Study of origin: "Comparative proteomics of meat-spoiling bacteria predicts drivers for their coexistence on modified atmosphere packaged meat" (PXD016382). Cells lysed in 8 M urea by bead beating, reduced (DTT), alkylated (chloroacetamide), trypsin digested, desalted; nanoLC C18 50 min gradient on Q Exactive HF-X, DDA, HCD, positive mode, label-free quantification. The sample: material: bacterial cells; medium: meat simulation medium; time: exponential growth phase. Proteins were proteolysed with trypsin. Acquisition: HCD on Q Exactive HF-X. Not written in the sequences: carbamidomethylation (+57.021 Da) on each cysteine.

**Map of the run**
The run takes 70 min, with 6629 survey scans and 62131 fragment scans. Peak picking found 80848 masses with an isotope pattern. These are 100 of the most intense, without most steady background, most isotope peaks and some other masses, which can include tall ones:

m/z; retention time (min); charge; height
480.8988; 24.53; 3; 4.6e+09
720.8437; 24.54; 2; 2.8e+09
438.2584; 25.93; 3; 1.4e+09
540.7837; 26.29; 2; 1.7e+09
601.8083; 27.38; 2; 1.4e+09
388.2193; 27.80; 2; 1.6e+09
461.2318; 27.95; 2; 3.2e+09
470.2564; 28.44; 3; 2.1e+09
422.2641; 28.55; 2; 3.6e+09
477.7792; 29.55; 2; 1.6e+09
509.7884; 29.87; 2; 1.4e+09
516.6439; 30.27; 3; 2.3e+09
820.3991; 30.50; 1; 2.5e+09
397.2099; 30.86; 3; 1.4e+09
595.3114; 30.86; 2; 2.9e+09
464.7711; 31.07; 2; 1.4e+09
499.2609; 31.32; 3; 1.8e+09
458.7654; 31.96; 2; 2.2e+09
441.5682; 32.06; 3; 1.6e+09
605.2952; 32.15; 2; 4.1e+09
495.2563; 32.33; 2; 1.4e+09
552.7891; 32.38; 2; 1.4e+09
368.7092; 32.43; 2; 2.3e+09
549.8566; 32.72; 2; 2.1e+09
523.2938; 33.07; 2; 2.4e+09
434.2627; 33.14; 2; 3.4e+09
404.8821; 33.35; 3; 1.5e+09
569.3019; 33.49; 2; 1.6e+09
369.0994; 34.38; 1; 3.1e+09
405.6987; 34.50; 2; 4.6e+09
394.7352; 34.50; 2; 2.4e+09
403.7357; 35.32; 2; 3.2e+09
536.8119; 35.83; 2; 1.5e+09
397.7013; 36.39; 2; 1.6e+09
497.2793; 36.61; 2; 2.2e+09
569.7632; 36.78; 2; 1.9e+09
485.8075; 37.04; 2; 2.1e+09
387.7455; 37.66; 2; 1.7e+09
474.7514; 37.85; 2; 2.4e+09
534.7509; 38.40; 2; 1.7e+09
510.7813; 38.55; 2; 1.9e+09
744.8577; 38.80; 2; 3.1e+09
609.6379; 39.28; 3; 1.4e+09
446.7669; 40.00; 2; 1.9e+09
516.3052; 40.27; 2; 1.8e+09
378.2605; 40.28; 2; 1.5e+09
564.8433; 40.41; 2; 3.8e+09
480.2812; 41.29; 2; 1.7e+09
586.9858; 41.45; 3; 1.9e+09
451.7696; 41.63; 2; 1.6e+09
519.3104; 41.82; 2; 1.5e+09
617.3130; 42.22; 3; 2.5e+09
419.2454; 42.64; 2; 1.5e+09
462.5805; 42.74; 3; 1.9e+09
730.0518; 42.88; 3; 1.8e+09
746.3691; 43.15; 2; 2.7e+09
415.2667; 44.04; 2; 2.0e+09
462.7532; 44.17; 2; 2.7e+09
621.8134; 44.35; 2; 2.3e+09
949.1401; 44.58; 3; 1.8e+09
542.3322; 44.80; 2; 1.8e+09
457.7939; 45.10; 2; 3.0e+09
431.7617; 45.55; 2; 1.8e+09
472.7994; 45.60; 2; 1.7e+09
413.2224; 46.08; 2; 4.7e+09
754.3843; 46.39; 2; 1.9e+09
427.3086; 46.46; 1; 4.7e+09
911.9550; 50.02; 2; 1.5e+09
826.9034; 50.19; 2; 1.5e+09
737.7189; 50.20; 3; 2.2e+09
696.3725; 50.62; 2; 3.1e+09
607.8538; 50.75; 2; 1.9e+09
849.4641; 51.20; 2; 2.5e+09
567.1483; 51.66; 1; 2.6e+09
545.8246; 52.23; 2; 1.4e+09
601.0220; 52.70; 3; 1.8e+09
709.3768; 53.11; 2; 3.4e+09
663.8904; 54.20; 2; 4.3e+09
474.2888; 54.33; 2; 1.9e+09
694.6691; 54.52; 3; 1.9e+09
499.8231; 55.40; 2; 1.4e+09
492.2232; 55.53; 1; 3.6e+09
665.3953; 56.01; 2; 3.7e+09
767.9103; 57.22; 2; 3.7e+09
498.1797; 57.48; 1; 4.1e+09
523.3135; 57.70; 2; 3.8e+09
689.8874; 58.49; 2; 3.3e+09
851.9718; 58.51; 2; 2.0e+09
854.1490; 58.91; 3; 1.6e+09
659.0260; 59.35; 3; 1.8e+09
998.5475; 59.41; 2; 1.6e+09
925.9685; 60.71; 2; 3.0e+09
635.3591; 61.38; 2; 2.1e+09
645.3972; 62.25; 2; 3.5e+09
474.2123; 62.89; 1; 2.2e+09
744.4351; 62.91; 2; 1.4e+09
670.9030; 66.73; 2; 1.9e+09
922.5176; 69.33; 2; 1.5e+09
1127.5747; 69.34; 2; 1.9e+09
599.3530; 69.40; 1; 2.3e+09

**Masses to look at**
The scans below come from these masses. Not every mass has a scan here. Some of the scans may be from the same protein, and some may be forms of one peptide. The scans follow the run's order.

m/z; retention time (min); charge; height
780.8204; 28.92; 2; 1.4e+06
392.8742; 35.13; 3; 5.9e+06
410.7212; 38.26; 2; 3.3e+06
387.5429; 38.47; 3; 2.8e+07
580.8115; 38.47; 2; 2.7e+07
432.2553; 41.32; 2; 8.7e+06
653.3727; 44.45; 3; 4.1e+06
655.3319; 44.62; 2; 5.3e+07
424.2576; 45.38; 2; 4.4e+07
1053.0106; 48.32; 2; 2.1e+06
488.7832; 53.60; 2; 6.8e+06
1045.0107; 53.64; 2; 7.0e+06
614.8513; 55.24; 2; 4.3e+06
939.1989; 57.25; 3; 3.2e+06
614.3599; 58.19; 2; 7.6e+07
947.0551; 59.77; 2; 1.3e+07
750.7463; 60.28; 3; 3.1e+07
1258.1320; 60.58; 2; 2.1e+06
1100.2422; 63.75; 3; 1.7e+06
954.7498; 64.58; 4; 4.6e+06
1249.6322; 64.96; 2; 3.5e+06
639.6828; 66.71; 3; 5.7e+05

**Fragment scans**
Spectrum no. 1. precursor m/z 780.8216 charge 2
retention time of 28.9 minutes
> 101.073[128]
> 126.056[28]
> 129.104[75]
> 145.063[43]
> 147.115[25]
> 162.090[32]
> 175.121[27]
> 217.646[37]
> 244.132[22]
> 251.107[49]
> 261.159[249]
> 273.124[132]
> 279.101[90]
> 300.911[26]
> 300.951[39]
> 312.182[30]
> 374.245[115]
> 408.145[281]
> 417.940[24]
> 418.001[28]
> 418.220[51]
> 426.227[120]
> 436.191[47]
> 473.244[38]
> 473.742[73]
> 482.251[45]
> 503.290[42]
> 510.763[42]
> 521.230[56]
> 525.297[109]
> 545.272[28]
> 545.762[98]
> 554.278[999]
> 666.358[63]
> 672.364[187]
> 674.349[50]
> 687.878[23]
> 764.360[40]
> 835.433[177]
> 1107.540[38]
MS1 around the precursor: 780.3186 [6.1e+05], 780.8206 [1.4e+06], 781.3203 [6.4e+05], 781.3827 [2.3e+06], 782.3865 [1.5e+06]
Call: no reliable match

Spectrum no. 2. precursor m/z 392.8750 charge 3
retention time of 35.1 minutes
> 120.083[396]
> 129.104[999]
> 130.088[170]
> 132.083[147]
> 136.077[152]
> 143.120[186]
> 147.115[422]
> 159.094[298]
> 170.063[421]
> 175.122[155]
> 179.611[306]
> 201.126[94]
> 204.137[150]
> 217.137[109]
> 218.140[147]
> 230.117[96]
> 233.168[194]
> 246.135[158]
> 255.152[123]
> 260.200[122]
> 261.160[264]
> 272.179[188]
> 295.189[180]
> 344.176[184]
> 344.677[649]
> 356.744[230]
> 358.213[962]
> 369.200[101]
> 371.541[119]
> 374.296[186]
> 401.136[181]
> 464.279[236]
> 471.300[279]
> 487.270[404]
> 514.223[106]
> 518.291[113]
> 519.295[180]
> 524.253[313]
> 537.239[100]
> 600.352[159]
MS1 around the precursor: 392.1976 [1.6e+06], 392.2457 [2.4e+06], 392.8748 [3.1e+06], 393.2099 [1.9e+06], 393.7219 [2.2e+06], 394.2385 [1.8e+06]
Call: M(+15.99)DSDLKLPGGK
Assignment confidence: 0.99
Protein: Tagatose-6-phosphate kinase (pfkB, A0AAW9JNJ3)
Identified fragments: 129.104 y1-H2O | 358.213 y4 | 147.115 y1 | 179.611 y4^2 | 471.300 y5 | 261.160 y3 | 356.744 y7^2 | 401.136 b4-CH4SO | 130.088 y1-NH3 | 204.137 y2 | 371.541 parent-CH4SO^3 | 514.223 b5-CH4SO

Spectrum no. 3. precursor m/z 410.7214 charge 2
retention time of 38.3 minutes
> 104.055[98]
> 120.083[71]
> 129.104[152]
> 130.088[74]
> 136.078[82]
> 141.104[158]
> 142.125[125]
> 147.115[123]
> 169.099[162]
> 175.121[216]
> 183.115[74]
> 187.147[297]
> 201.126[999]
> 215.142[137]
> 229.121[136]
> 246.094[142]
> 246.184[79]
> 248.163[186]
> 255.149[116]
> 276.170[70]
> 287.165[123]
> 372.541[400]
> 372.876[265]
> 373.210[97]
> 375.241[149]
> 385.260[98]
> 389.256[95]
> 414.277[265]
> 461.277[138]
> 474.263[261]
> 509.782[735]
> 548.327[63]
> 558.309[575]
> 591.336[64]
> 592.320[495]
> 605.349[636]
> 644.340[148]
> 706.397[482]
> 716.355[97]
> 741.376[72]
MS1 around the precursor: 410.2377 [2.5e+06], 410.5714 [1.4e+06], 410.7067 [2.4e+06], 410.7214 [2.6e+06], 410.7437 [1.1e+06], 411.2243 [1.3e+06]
Call: DLMNVTK
Assignment confidence: 0.90
Protein: Chorismate mutase (RAK27_03265, A0AAW9K2J4)
Identified fragments: 201.126 a2 | 592.320 y5 | 248.163 y2 | 129.104 y1-H2O | 461.277 y4 | 229.121 b2 | 147.115 y1 | 104.055 Imm-M | 130.088 y1-NH3
Apparently also in the isolation window: ITGYLPR, 2+, precursor 410.25. Ions: 175.121 y1 | 215.142 b2 | 385.260 y3 | 548.327 y4 | 605.349 y5 | 706.397 y6

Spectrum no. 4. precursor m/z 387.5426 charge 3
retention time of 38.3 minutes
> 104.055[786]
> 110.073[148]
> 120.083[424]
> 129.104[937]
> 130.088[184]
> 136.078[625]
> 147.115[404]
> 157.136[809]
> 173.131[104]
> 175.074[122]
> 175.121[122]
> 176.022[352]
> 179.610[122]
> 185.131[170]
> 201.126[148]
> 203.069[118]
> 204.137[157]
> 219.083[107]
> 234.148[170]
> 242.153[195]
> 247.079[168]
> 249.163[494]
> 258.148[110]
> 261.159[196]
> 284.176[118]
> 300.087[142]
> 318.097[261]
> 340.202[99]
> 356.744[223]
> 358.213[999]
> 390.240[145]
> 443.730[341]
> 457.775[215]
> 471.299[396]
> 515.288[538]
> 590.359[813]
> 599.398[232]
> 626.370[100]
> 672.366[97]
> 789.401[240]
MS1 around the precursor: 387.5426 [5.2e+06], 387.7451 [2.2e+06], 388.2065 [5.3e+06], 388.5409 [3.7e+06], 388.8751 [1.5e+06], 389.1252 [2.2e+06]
Compared with scan 2, this peptide measures about 16.00 Da lighter. The peaks in common include that scan's y1, y2, y3, y4, y4^2, y5 and y7^2.
Call: MDSDLKLPGGK
Assignment confidence: 0.99
Protein: Tagatose-6-phosphate kinase (pfkB, A0AAW9JNJ3)
Identified fragments: 358.213 y4 | 129.104 y1-H2O | 104.055 Imm-M | 515.288 y10^2 | 147.115 y1 | 471.299 y5 | 318.097 internal-DSD | 599.398 y6 | 356.744 y7^2 | 457.775 y9^2 | 261.159 y3 | 130.088 y1-NH3 | 247.079 b2 | 204.137 y2 | 300.087 internal-DSD-H2O | 179.610 y4^2 | 219.083 a2 | 340.202 y4-H2O

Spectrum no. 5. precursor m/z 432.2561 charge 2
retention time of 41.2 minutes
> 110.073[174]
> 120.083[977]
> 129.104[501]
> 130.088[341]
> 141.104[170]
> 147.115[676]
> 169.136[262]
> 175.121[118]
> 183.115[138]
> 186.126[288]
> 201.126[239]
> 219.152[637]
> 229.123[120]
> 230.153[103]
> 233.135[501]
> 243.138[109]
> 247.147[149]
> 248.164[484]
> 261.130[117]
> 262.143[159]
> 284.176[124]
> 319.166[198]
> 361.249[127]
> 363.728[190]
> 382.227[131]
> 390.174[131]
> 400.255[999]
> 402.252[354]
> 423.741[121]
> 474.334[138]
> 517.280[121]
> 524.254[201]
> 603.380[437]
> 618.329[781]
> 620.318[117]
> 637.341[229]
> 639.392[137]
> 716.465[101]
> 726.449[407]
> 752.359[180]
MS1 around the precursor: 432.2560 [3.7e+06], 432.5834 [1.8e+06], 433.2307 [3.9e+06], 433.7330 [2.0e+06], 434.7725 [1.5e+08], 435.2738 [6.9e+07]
Call: M(+15.99)IELITK
Assignment confidence: 0.95
Protein: Tagatose-6-phosphate kinase (pfkB, A0AAW9JNJ3)
Identified fragments: 400.255 parent-CH4SO^2 | 147.115 y1 | 129.104 y1-H2O | 233.135 a2 | 248.164 y2 | 603.380 y5 | 130.088 y1-NH3 | 474.334 y4 | 390.174 b3 | 361.249 y3 | 423.741 parent-NH3^2 | 261.130 b2 | 230.153 y2-H2O | 716.465 y6

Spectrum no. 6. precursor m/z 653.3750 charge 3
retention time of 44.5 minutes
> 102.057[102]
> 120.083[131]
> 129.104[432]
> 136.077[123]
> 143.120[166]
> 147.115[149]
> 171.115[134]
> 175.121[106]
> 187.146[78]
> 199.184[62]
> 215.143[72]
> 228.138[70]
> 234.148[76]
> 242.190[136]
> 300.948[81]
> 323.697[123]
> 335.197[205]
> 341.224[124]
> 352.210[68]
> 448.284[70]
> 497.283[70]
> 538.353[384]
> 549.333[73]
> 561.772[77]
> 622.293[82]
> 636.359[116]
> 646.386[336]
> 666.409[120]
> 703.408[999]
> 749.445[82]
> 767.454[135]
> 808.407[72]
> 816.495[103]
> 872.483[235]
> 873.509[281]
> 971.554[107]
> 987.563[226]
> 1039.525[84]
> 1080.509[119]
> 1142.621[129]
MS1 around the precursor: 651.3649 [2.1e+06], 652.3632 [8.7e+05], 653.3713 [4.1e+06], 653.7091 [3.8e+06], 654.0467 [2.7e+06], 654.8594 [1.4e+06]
Call: LKAISETEVNGLGPTITSK
Assignment confidence: 0.99
Protein: Tagatose-6-phosphate kinase (pfkB, A0AAW9JNJ3)
Identified fragments: 703.408 y7 | 129.104 y1-H2O | 646.386 y6 | 873.509 y9 | 872.483 b8 | 987.563 y10 | 335.197 y3 | 143.120 internal-GL-CO | 147.115 y1 | 242.190 b2 | 171.115 internal-GL | 1142.621 b11 | 323.697 y6^2 | 971.554 b9 | 816.495 y8 | 102.057 Imm-E | 187.146 internal-TI-CO | 234.148 y2 | 549.333 y5 | 215.143 internal-TI | 228.138 internal-GLG | 448.284 y4 | 352.210 y7^2

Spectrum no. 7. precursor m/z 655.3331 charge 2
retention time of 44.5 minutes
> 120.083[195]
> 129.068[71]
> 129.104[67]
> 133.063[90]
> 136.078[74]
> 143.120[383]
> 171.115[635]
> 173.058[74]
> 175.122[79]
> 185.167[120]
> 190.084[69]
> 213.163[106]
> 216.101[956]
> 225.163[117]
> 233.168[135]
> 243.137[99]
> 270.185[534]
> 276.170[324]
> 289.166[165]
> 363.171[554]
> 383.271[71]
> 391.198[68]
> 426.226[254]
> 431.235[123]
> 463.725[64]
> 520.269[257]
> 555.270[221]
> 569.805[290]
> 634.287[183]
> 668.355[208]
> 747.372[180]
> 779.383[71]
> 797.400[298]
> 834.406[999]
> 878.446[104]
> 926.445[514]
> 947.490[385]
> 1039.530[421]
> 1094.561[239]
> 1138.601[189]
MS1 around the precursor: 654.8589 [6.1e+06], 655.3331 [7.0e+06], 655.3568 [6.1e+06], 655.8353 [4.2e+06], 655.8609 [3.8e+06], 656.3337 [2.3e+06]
Call: TNFISIQDDTR
Assignment confidence: 0.99
Protein: Tagatose-6-phosphate kinase (pfkB, A0AAW9JNJ3)
Identified fragments: 834.406 y7 | 216.101 b2 | 363.171 b3 | 947.490 y8 | 276.170 y2 | 1094.561 y9 | 120.083 Imm-F | 634.287 y5 | 747.372 y6 | 175.122 y1 | 391.198 y3
Apparently also in the isolation window: AVVLEELEHGGR, 2+, precursor 654.86. Ions: 171.115 b2 | 270.185 b3 | 289.166 y3 | 383.271 b4 | 426.226 y4 | 555.270 y5 | 668.355 y6 | 797.400 y7 | 926.445 y8 | 1039.530 y9 | 1138.601 y10

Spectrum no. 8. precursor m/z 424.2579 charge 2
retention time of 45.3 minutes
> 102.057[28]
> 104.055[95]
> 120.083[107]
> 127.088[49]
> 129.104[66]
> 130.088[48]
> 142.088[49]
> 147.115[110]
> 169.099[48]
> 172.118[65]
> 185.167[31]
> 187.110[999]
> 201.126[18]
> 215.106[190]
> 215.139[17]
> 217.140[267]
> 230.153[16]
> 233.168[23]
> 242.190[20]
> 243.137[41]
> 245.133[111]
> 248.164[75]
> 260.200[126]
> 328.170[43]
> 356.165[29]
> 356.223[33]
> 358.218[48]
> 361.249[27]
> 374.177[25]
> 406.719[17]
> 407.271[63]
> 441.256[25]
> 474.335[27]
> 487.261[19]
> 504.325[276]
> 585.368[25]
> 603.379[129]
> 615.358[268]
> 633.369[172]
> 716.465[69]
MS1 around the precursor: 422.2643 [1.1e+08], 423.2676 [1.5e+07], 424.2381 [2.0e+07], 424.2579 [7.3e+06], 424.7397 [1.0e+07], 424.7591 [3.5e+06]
Relative to scan 5, the neutral mass is about 16.00 Da lighter. Recurring here: that scan's y1, y2, y3, y4, y5 and y6. Shifted by that mass: scan 5's b2 to 245.133, b3 to 374.177.
Call: MIELITK
Assignment confidence: 0.95
Protein: Tagatose-6-phosphate kinase (pfkB, A0AAW9JNJ3)
Identified fragments: 217.140 a2 | 603.379 y5 | 245.133 b2 | 147.115 y1 | 104.055 Imm-M | 248.164 y2 | 716.465 y6 | 129.104 y1-H2O | 130.088 y1-NH3 | 356.223 internal-IEL | 356.165 b3-H2O | 102.057 Imm-E | 474.335 y4 | 361.249 y3 | 585.368 y5-H2O | 374.177 b3 | 487.261 b4 | 230.153 y2-H2O

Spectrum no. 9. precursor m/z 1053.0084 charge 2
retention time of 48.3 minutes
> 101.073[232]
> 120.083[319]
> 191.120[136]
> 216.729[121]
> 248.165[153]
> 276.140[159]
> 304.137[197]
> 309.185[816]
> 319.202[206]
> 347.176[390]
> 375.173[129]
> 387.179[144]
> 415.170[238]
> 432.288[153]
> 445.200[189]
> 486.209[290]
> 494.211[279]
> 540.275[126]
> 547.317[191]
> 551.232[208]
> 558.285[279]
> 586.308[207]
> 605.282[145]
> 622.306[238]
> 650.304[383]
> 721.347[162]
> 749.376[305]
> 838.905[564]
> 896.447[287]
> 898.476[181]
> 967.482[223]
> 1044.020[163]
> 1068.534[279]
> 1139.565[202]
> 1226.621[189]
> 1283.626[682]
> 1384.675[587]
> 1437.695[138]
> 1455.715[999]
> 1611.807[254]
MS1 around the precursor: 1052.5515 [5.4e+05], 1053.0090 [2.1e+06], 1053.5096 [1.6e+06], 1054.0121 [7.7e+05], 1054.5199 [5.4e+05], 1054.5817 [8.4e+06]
Call: AFQM(+15.99)GVATGSATAFSDDLATK
Assignment confidence: 0.99
Protein: Tagatose-6-phosphate kinase (pfkB, A0AAW9JNJ3)
Identified fragments: 1455.715 y15 | 1283.626 y13 | 1384.675 y14 | 347.176 b3 | 650.304 b6 | 120.083 Imm-F | 749.376 y7 | 896.447 y8 | 1068.534 y10 | 494.211 b4 | 1611.807 y17 | 622.306 a6 | 101.073 Imm-Q | 967.482 y9 | 551.232 b5 | 586.308 b6-CH4SO | 319.202 y3 | 1139.565 y11 | 304.137 internal-M(+15.99)GV | 547.317 y5 | 721.347 b7 | 276.140 internal-FQ | 432.288 y4 | 248.165 y2 | 1437.695 y15-H2O | 191.120 a2 | 375.173 internal-M(+15.99)GVA

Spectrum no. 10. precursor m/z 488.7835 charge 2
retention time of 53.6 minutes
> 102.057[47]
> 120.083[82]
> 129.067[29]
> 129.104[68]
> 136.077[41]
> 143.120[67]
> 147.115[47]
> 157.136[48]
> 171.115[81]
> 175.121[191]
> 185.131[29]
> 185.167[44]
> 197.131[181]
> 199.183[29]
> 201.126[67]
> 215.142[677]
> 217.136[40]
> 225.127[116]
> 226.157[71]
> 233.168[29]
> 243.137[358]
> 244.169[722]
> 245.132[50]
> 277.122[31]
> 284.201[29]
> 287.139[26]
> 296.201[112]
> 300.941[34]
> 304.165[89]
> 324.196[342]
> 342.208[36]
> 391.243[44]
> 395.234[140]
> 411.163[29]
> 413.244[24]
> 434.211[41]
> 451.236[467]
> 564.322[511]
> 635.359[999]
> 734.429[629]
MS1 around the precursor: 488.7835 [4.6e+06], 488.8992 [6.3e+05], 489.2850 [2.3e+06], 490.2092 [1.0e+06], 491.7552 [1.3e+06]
Call: ELVALFER
Assignment confidence: 0.99
Protein: Chorismate mutase (RAK27_03265, A0AAW9K2J4)
Identified fragments: 635.359 y5 | 215.142 a2 | 734.429 y6 | 564.322 y4 | 451.236 y3 | 243.137 b2 | 324.196 b3-H2O | 175.121 y1 | 395.234 b4-H2O | 225.127 b2-H2O | 304.165 y2 | 120.083 Imm-F | 171.115 internal-VA | 143.120 internal-VA-CO | 157.136 internal-AL-CO | 102.057 a1 | 434.211 y3-NH3 | 342.208 b3 | 277.122 internal-FE | 284.201 internal-LVA | 185.131 internal-AL | 287.139 y2-NH3 | 413.244 b4

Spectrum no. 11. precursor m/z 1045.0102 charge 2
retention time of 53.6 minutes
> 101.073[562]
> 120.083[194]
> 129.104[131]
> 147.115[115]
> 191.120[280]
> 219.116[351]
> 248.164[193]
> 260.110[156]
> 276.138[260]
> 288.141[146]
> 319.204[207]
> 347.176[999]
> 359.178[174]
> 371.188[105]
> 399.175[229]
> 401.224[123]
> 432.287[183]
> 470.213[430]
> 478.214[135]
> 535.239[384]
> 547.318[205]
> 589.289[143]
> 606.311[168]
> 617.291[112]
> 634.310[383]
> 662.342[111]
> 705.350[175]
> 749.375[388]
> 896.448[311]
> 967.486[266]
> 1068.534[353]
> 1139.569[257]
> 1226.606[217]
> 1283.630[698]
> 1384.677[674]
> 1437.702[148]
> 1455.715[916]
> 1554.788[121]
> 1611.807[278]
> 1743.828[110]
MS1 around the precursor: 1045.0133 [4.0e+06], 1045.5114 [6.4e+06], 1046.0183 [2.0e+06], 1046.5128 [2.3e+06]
Relative to scan 9, the neutral mass is about 16.00 Da lighter. The peaks in common include that scan's y8, y9, y10, y11, y13, y14, y15 and y17. Moved by the same mass: scan 9's b4 to 478.214, b5 to 535.239, b6 to 634.310, b7 to 705.350.
Call: AFQMGVATGSATAFSDDLATK
Assignment confidence: 0.99
Protein: Tagatose-6-phosphate kinase (pfkB, A0AAW9JNJ3)
Identified fragments: 347.176 b3 | 1455.715 y15 | 1283.630 y13 | 1384.677 y14 | 101.073 Imm-Q | 749.375 y7 | 535.239 b5 | 634.310 b6 | 1068.534 y10 | 219.116 b2 | 896.448 y8 | 191.120 a2 | 1611.807 y17 | 967.486 y9 | 276.138 internal-FQ | 1139.569 y11 | 1226.606 y12 | 319.204 y3 | 547.318 y5 | 120.083 Imm-F | 248.164 y2 | 432.287 y4 | 705.350 b7 | 359.178 internal-MGVA | 606.311 a6 | 260.110 internal-QM | 1437.702 y15-H2O | 288.141 internal-MGV | 478.214 b4 | 129.104 y1-H2O | 1554.788 y16 | 147.115 y1 | 662.342 y6

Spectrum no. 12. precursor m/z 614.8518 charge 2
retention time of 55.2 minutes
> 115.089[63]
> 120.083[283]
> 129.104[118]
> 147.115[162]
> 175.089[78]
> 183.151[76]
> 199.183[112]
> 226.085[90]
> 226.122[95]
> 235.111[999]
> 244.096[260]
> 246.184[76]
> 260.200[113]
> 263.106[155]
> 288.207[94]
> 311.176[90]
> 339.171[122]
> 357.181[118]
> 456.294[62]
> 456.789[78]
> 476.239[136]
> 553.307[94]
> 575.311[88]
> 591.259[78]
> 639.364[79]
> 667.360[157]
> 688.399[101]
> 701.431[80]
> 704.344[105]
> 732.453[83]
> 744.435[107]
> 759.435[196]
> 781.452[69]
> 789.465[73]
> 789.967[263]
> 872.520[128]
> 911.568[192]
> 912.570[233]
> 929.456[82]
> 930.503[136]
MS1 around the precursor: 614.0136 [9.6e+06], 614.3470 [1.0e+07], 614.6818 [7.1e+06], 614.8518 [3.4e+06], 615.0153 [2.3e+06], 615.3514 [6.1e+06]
Call: ENILALVN(+0.98)DVK
Assignment confidence: 0.95
Protein: Tagatose-6-phosphate kinase (pfkB, A0AAW9JNJ3)
Identified fragments: 244.096 b2 | 759.435 y7 | 147.115 y1 | 476.239 y4 | 872.520 y8 | 339.171 b3-H2O | 129.104 y1-H2O | 357.181 b3 | 688.399 y6 | 226.085 b2-H2O | 575.311 y5 | 246.184 y2

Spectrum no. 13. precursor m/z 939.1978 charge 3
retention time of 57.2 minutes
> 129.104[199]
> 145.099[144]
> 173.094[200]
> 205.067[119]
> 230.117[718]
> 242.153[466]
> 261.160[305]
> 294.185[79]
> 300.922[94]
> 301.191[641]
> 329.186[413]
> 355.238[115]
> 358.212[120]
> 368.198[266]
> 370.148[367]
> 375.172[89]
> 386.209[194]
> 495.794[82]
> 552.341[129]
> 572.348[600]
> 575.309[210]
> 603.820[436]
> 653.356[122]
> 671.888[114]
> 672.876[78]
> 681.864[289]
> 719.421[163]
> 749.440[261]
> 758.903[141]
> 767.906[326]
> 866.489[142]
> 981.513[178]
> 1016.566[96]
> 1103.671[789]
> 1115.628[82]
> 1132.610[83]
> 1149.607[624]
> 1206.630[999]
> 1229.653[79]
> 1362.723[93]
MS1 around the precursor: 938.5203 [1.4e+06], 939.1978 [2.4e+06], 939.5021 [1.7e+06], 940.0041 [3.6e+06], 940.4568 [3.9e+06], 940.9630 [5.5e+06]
Call: none found

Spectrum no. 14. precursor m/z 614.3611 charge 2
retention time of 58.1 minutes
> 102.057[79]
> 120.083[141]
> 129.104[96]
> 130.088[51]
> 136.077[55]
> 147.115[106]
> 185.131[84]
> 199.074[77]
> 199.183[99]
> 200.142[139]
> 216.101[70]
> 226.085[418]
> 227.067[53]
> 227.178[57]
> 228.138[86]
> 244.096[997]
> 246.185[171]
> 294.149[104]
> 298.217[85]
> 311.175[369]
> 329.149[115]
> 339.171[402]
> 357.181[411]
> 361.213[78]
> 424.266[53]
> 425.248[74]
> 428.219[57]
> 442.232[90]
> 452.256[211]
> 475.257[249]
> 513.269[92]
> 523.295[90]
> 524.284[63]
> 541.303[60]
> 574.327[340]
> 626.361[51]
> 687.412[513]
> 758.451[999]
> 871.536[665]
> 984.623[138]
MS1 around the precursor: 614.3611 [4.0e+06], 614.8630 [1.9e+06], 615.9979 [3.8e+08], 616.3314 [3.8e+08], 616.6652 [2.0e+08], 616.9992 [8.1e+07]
Compared with scan 12, the neutral mass is about 0.98 Da lighter. Recurring here: scan 12's b2, b3, y1 and y2. Shifted by that mass: that scan's y4 to 475.257, y5 to 574.327, y6 to 687.412, y7 to 758.451, y8 to 871.536.
Call: ENILALVNDVK
Assignment confidence: 0.99
Protein: Tagatose-6-phosphate kinase (pfkB, A0AAW9JNJ3)
Identified fragments: 758.451 y7 | 244.096 b2 | 871.536 y8 | 687.412 y6 | 226.085 b2-H2O | 357.181 b3 | 339.171 b3-H2O | 574.327 y5 | 475.257 y4 | 452.256 b4-H2O | 246.185 y2 | 200.142 internal-NI-CO | 984.623 y9 | 329.149 internal-VND | 147.115 y1 | 199.183 internal-IL-CO | 129.104 y1-H2O | 523.295 b5-H2O | 442.232 internal-LVND | 228.138 internal-NI | 298.217 internal-ILA | 185.131 internal-LA | 102.057 a1 | 361.213 y3 | 216.101 a2 | 541.303 b5 | 428.219 internal-VNDV | 227.178 internal-IL | 227.067 b2-NH3 | 130.088 y1-NH3

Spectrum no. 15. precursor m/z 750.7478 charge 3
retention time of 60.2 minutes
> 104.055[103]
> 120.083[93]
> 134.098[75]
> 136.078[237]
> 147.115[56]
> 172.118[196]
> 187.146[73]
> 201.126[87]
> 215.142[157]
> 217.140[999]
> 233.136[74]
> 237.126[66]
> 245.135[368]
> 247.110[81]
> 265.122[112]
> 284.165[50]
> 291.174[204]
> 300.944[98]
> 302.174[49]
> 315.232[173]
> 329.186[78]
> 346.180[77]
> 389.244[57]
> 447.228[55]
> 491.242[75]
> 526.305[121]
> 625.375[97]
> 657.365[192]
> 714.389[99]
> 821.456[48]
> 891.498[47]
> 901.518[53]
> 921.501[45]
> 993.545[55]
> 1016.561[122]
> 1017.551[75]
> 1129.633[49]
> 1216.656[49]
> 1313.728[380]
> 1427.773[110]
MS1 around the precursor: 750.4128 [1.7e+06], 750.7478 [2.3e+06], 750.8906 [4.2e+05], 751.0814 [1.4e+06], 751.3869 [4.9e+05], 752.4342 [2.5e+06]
Call: MIYTVTLNPSIDYIVHLEK as its M+1 isotope
Assignment confidence: 0.99
Protein: Tagatose-6-phosphate kinase (pfkB, A0AAW9JNJ3)
Identified fragments: 217.140 a2 | 1313.728 y11 | 245.135 b2 | 136.078 Imm-Y | 657.365 y11^2 | 215.142 internal-TL | 1016.561 y8 | 526.305 y4 | 265.122 internal-YT | 1427.773 y12 | 104.055 Imm-M | 714.389 y12^2 | 625.375 y5 | 201.126 internal-TV | 247.110 internal-YT-H2O | 329.186 internal-TLN | 491.242 b4-H2O | 187.146 internal-TL-CO | 237.126 internal-YT-CO | 389.244 y3 | 147.115 y1 | 901.518 y7 | 284.165 internal-TVT-H2O | 302.174 internal-TVT | 1129.633 y9 | 821.456 y14^2

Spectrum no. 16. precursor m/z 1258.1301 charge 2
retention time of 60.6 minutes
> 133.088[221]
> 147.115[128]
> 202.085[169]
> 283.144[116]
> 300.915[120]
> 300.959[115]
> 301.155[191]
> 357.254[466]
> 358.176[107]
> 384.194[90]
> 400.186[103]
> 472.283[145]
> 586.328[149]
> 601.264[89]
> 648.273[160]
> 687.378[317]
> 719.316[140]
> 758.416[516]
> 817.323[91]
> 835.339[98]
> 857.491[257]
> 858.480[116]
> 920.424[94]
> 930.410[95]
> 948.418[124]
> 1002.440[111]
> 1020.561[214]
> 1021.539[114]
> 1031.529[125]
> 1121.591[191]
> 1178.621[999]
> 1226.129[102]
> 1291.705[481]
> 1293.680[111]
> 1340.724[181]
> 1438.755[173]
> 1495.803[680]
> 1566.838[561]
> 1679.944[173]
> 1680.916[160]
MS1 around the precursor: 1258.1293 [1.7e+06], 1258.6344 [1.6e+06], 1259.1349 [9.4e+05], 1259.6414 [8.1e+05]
Call: NSVGAGDSM(+15.99)IAGFIGTYVATNDPIK as its M+1 isotope
Assignment confidence: 0.99
Protein: Tagatose-6-phosphate kinase (pfkB, A0AAW9JNJ3)
Identified fragments: 1178.621 y11 | 1495.803 y14 | 1566.838 y15 | 758.416 y7 | 1291.705 y12 | 357.254 y3 | 687.378 y6 | 857.491 y8 | 1020.561 y9 | 1121.591 y10 | 301.155 b3 | 202.085 b2 | 586.328 y5 | 472.283 y4 | 147.115 y1 | 948.418 b10 | 283.144 b3-H2O | 1002.440 b11-NH3 | 358.176 b4 | 835.339 b9 | 930.410 b10-H2O | 920.424 a10 | 817.323 b9-H2O | 601.264 b7

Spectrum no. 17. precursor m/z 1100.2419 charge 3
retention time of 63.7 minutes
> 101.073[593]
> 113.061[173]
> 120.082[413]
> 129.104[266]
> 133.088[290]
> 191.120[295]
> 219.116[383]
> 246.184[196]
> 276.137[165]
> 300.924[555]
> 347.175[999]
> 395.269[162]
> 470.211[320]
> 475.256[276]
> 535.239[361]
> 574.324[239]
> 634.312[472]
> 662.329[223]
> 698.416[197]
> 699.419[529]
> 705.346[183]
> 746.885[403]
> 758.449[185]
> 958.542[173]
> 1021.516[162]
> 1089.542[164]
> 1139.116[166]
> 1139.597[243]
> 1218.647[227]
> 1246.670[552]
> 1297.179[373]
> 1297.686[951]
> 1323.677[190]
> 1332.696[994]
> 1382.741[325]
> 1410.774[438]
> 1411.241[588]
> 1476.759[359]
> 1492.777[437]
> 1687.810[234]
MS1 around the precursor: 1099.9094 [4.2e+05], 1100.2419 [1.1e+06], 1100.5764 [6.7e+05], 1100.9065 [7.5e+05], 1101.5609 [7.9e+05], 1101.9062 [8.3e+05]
Call: AFQMGVATGSATAFSDDLATKENILALVNDVK as its M+1 isotope
Assignment confidence: 0.60
Other possibilities: AFQMGVATGSATAFSDDLATKEN(+0.98)ILALVNDVK (confidence 0.30)
Either deamidation, or the instrument picked a heavier isotope.
Protein: Tagatose-6-phosphate kinase (pfkB, A0AAW9JNJ3)
Identified fragments (best match): 347.175 b3 | 1332.696 y26^2 | 1297.686 y25^2 13C | 101.073 Imm-Q | 1246.670 y24^2 | 634.312 b6 | 120.082 Imm-F | 219.116 b2 | 1297.179 y25^2 | 535.239 b5 | 191.120 a2 | 475.256 y4 | 129.104 y1-H2O | 574.324 y5 | 246.184 y2 | 758.449 y7 | 705.346 b7 | 1139.116 y21^2 | 276.137 internal-FQ

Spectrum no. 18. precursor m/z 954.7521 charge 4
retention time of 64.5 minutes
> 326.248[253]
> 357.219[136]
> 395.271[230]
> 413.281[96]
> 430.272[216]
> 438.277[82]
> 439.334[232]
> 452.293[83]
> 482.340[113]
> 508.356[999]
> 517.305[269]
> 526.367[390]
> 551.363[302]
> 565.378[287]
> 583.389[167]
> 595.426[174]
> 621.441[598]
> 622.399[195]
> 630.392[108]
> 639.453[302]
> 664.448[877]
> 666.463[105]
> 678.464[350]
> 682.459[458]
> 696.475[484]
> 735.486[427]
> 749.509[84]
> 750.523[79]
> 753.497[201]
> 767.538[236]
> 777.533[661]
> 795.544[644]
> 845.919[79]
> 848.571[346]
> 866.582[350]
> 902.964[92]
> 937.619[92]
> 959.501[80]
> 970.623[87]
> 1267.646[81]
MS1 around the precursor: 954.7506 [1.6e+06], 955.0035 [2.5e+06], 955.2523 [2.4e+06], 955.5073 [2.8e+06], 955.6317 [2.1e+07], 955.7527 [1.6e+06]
Call: EASALLTQLDQLTSDDVVILSGSKPPSLPDDYYHK
Assignment confidence: 0.60
Protein: Tagatose-6-phosphate kinase (pfkB, A0AAW9JNJ3), if the peptide is right
Identified fragments: 845.919 y15^2

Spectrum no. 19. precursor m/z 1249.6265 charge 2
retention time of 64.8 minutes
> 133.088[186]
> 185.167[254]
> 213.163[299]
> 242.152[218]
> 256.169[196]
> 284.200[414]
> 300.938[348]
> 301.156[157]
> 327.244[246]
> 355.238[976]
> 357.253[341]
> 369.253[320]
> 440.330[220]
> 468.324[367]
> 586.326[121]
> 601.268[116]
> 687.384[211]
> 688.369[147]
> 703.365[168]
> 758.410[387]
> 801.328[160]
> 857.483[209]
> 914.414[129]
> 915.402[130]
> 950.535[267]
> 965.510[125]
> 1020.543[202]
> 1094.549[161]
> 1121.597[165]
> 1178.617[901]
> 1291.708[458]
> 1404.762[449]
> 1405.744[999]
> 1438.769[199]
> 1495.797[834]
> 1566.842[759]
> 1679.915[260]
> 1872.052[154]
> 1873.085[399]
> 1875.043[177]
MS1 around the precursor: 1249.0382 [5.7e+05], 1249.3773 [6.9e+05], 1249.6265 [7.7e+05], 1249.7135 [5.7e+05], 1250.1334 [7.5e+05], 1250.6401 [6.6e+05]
Call: NSVGAGDSMIAGFIGTYVATNDPIK
Assignment confidence: 0.90
Protein: Tagatose-6-phosphate kinase (pfkB, A0AAW9JNJ3)
Identified fragments: 1178.617 y11 | 1495.797 y14 | 1566.842 y15 | 1291.708 y12 | 758.410 y7 | 357.253 y3 | 1679.915 y16 | 242.152 internal-IAG | 687.384 y6 | 857.483 y8 | 1020.543 y9 | 1438.769 y13 | 1121.597 y10 | 801.328 b9-H2O | 301.156 b3 | 915.402 b10-NH3 | 914.414 b10-H2O | 586.326 y5 | 601.268 b7

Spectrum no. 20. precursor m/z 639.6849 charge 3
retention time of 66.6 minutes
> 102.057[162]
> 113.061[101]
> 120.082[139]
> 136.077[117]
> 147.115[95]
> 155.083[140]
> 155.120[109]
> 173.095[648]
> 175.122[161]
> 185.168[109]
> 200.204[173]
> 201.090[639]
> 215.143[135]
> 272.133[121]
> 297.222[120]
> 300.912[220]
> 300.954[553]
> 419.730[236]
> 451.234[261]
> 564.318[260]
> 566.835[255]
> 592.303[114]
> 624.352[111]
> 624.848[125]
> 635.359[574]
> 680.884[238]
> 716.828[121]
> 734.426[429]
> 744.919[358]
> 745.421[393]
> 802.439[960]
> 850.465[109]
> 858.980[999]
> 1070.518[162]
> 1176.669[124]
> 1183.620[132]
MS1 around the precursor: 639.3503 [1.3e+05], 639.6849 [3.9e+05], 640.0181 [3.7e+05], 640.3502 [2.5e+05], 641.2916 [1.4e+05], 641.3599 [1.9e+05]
Against scan 10, this peptide measures about 940.48 Da heavier. The peaks in common include that scan's y1, y3, y4, y5 and y6. Shifted by that mass: scan 10's b2 to 1183.620 (b10 here).
Call: AEIDQIDRELVALFER
Assignment confidence: 0.99
Protein: Chorismate mutase (RAK27_03265, A0AAW9K2J4)
Identified fragments: 858.980 y14^2 | 802.439 y13^2 | 173.095 a2 | 201.090 b2 | 635.359 y5 | 734.426 y6 | 745.421 y12^2 13C | 744.919 y12^2 | 451.234 y3 | 564.318 y4 | 566.835 y9^2 | 680.884 y11^2 | 1070.518 b9 | 102.057 Imm-E | 175.122 y1 | 120.082 Imm-F | 1183.620 b10 | 624.848 y10^2 13C | 592.303 b10^2 | 624.352 y10^2 | 850.465 y14-NH3^2

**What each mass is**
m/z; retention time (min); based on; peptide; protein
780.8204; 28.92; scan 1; unassigned; -
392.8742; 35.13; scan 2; M(+15.99)DSDLKLPGGK; pfkB
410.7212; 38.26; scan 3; DLMNVTK; Chorismate mutase (A0AAW9K2J4)
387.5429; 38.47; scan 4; MDSDLKLPGGK; pfkB
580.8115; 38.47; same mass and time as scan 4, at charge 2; MDSDLKLPGGK; pfkB
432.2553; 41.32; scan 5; M(+15.99)IELITK; pfkB
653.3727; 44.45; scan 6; LKAISETEVNGLGPTITSK; pfkB
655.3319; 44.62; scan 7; TNFISIQDDTR; pfkB
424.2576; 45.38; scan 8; MIELITK; pfkB
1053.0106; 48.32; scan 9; AFQM(+15.99)GVATGSATAFSDDLATK; pfkB
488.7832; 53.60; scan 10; ELVALFER; Chorismate mutase (A0AAW9K2J4)
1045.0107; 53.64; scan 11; AFQMGVATGSATAFSDDLATK; pfkB
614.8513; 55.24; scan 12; ENILALVN(+0.98)DVK; pfkB
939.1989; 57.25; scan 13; unassigned; -
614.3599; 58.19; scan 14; ENILALVNDVK; pfkB
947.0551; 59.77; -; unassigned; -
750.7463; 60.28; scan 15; MIYTVTLNPSIDYIVHLEK as its M+1 isotope; pfkB
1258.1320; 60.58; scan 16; NSVGAGDSM(+15.99)IAGFIGTYVATNDPIK as its M+1 isotope; pfkB
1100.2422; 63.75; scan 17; AFQMGVATGSATAFSDDLATKENILALVNDVK as its M+1 isotope (uncertain); pfkB
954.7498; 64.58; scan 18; EASALLTQLDQLTSDDVVILSGSKPPSLPDDYYHK (uncertain); pfkB, if the peptide is right
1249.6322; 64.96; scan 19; NSVGAGDSMIAGFIGTYVATNDPIK; pfkB
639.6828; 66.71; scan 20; AEIDQIDRELVALFER; Chorismate mutase (A0AAW9K2J4)

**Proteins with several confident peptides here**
- Scans 2, 4, 5, 6, 7, 8, 9, 11, 12, 14, 15, 16, 17 and 19: 9 peptides of Tagatose-6-phosphate kinase (pfkB, A0AAW9JNJ3). These scans cover residues 1-19, 28-38, 78-88, 93-111, 147-153 and 243-299 of its 304 residues. Scan 18 may belong here too.
- Scans 3, 10 and 20: 3 peptides of Chorismate mutase (RAK27_03265, A0AAW9K2J4). These scans cover residues 7-22 and 73-79 of its 91 residues.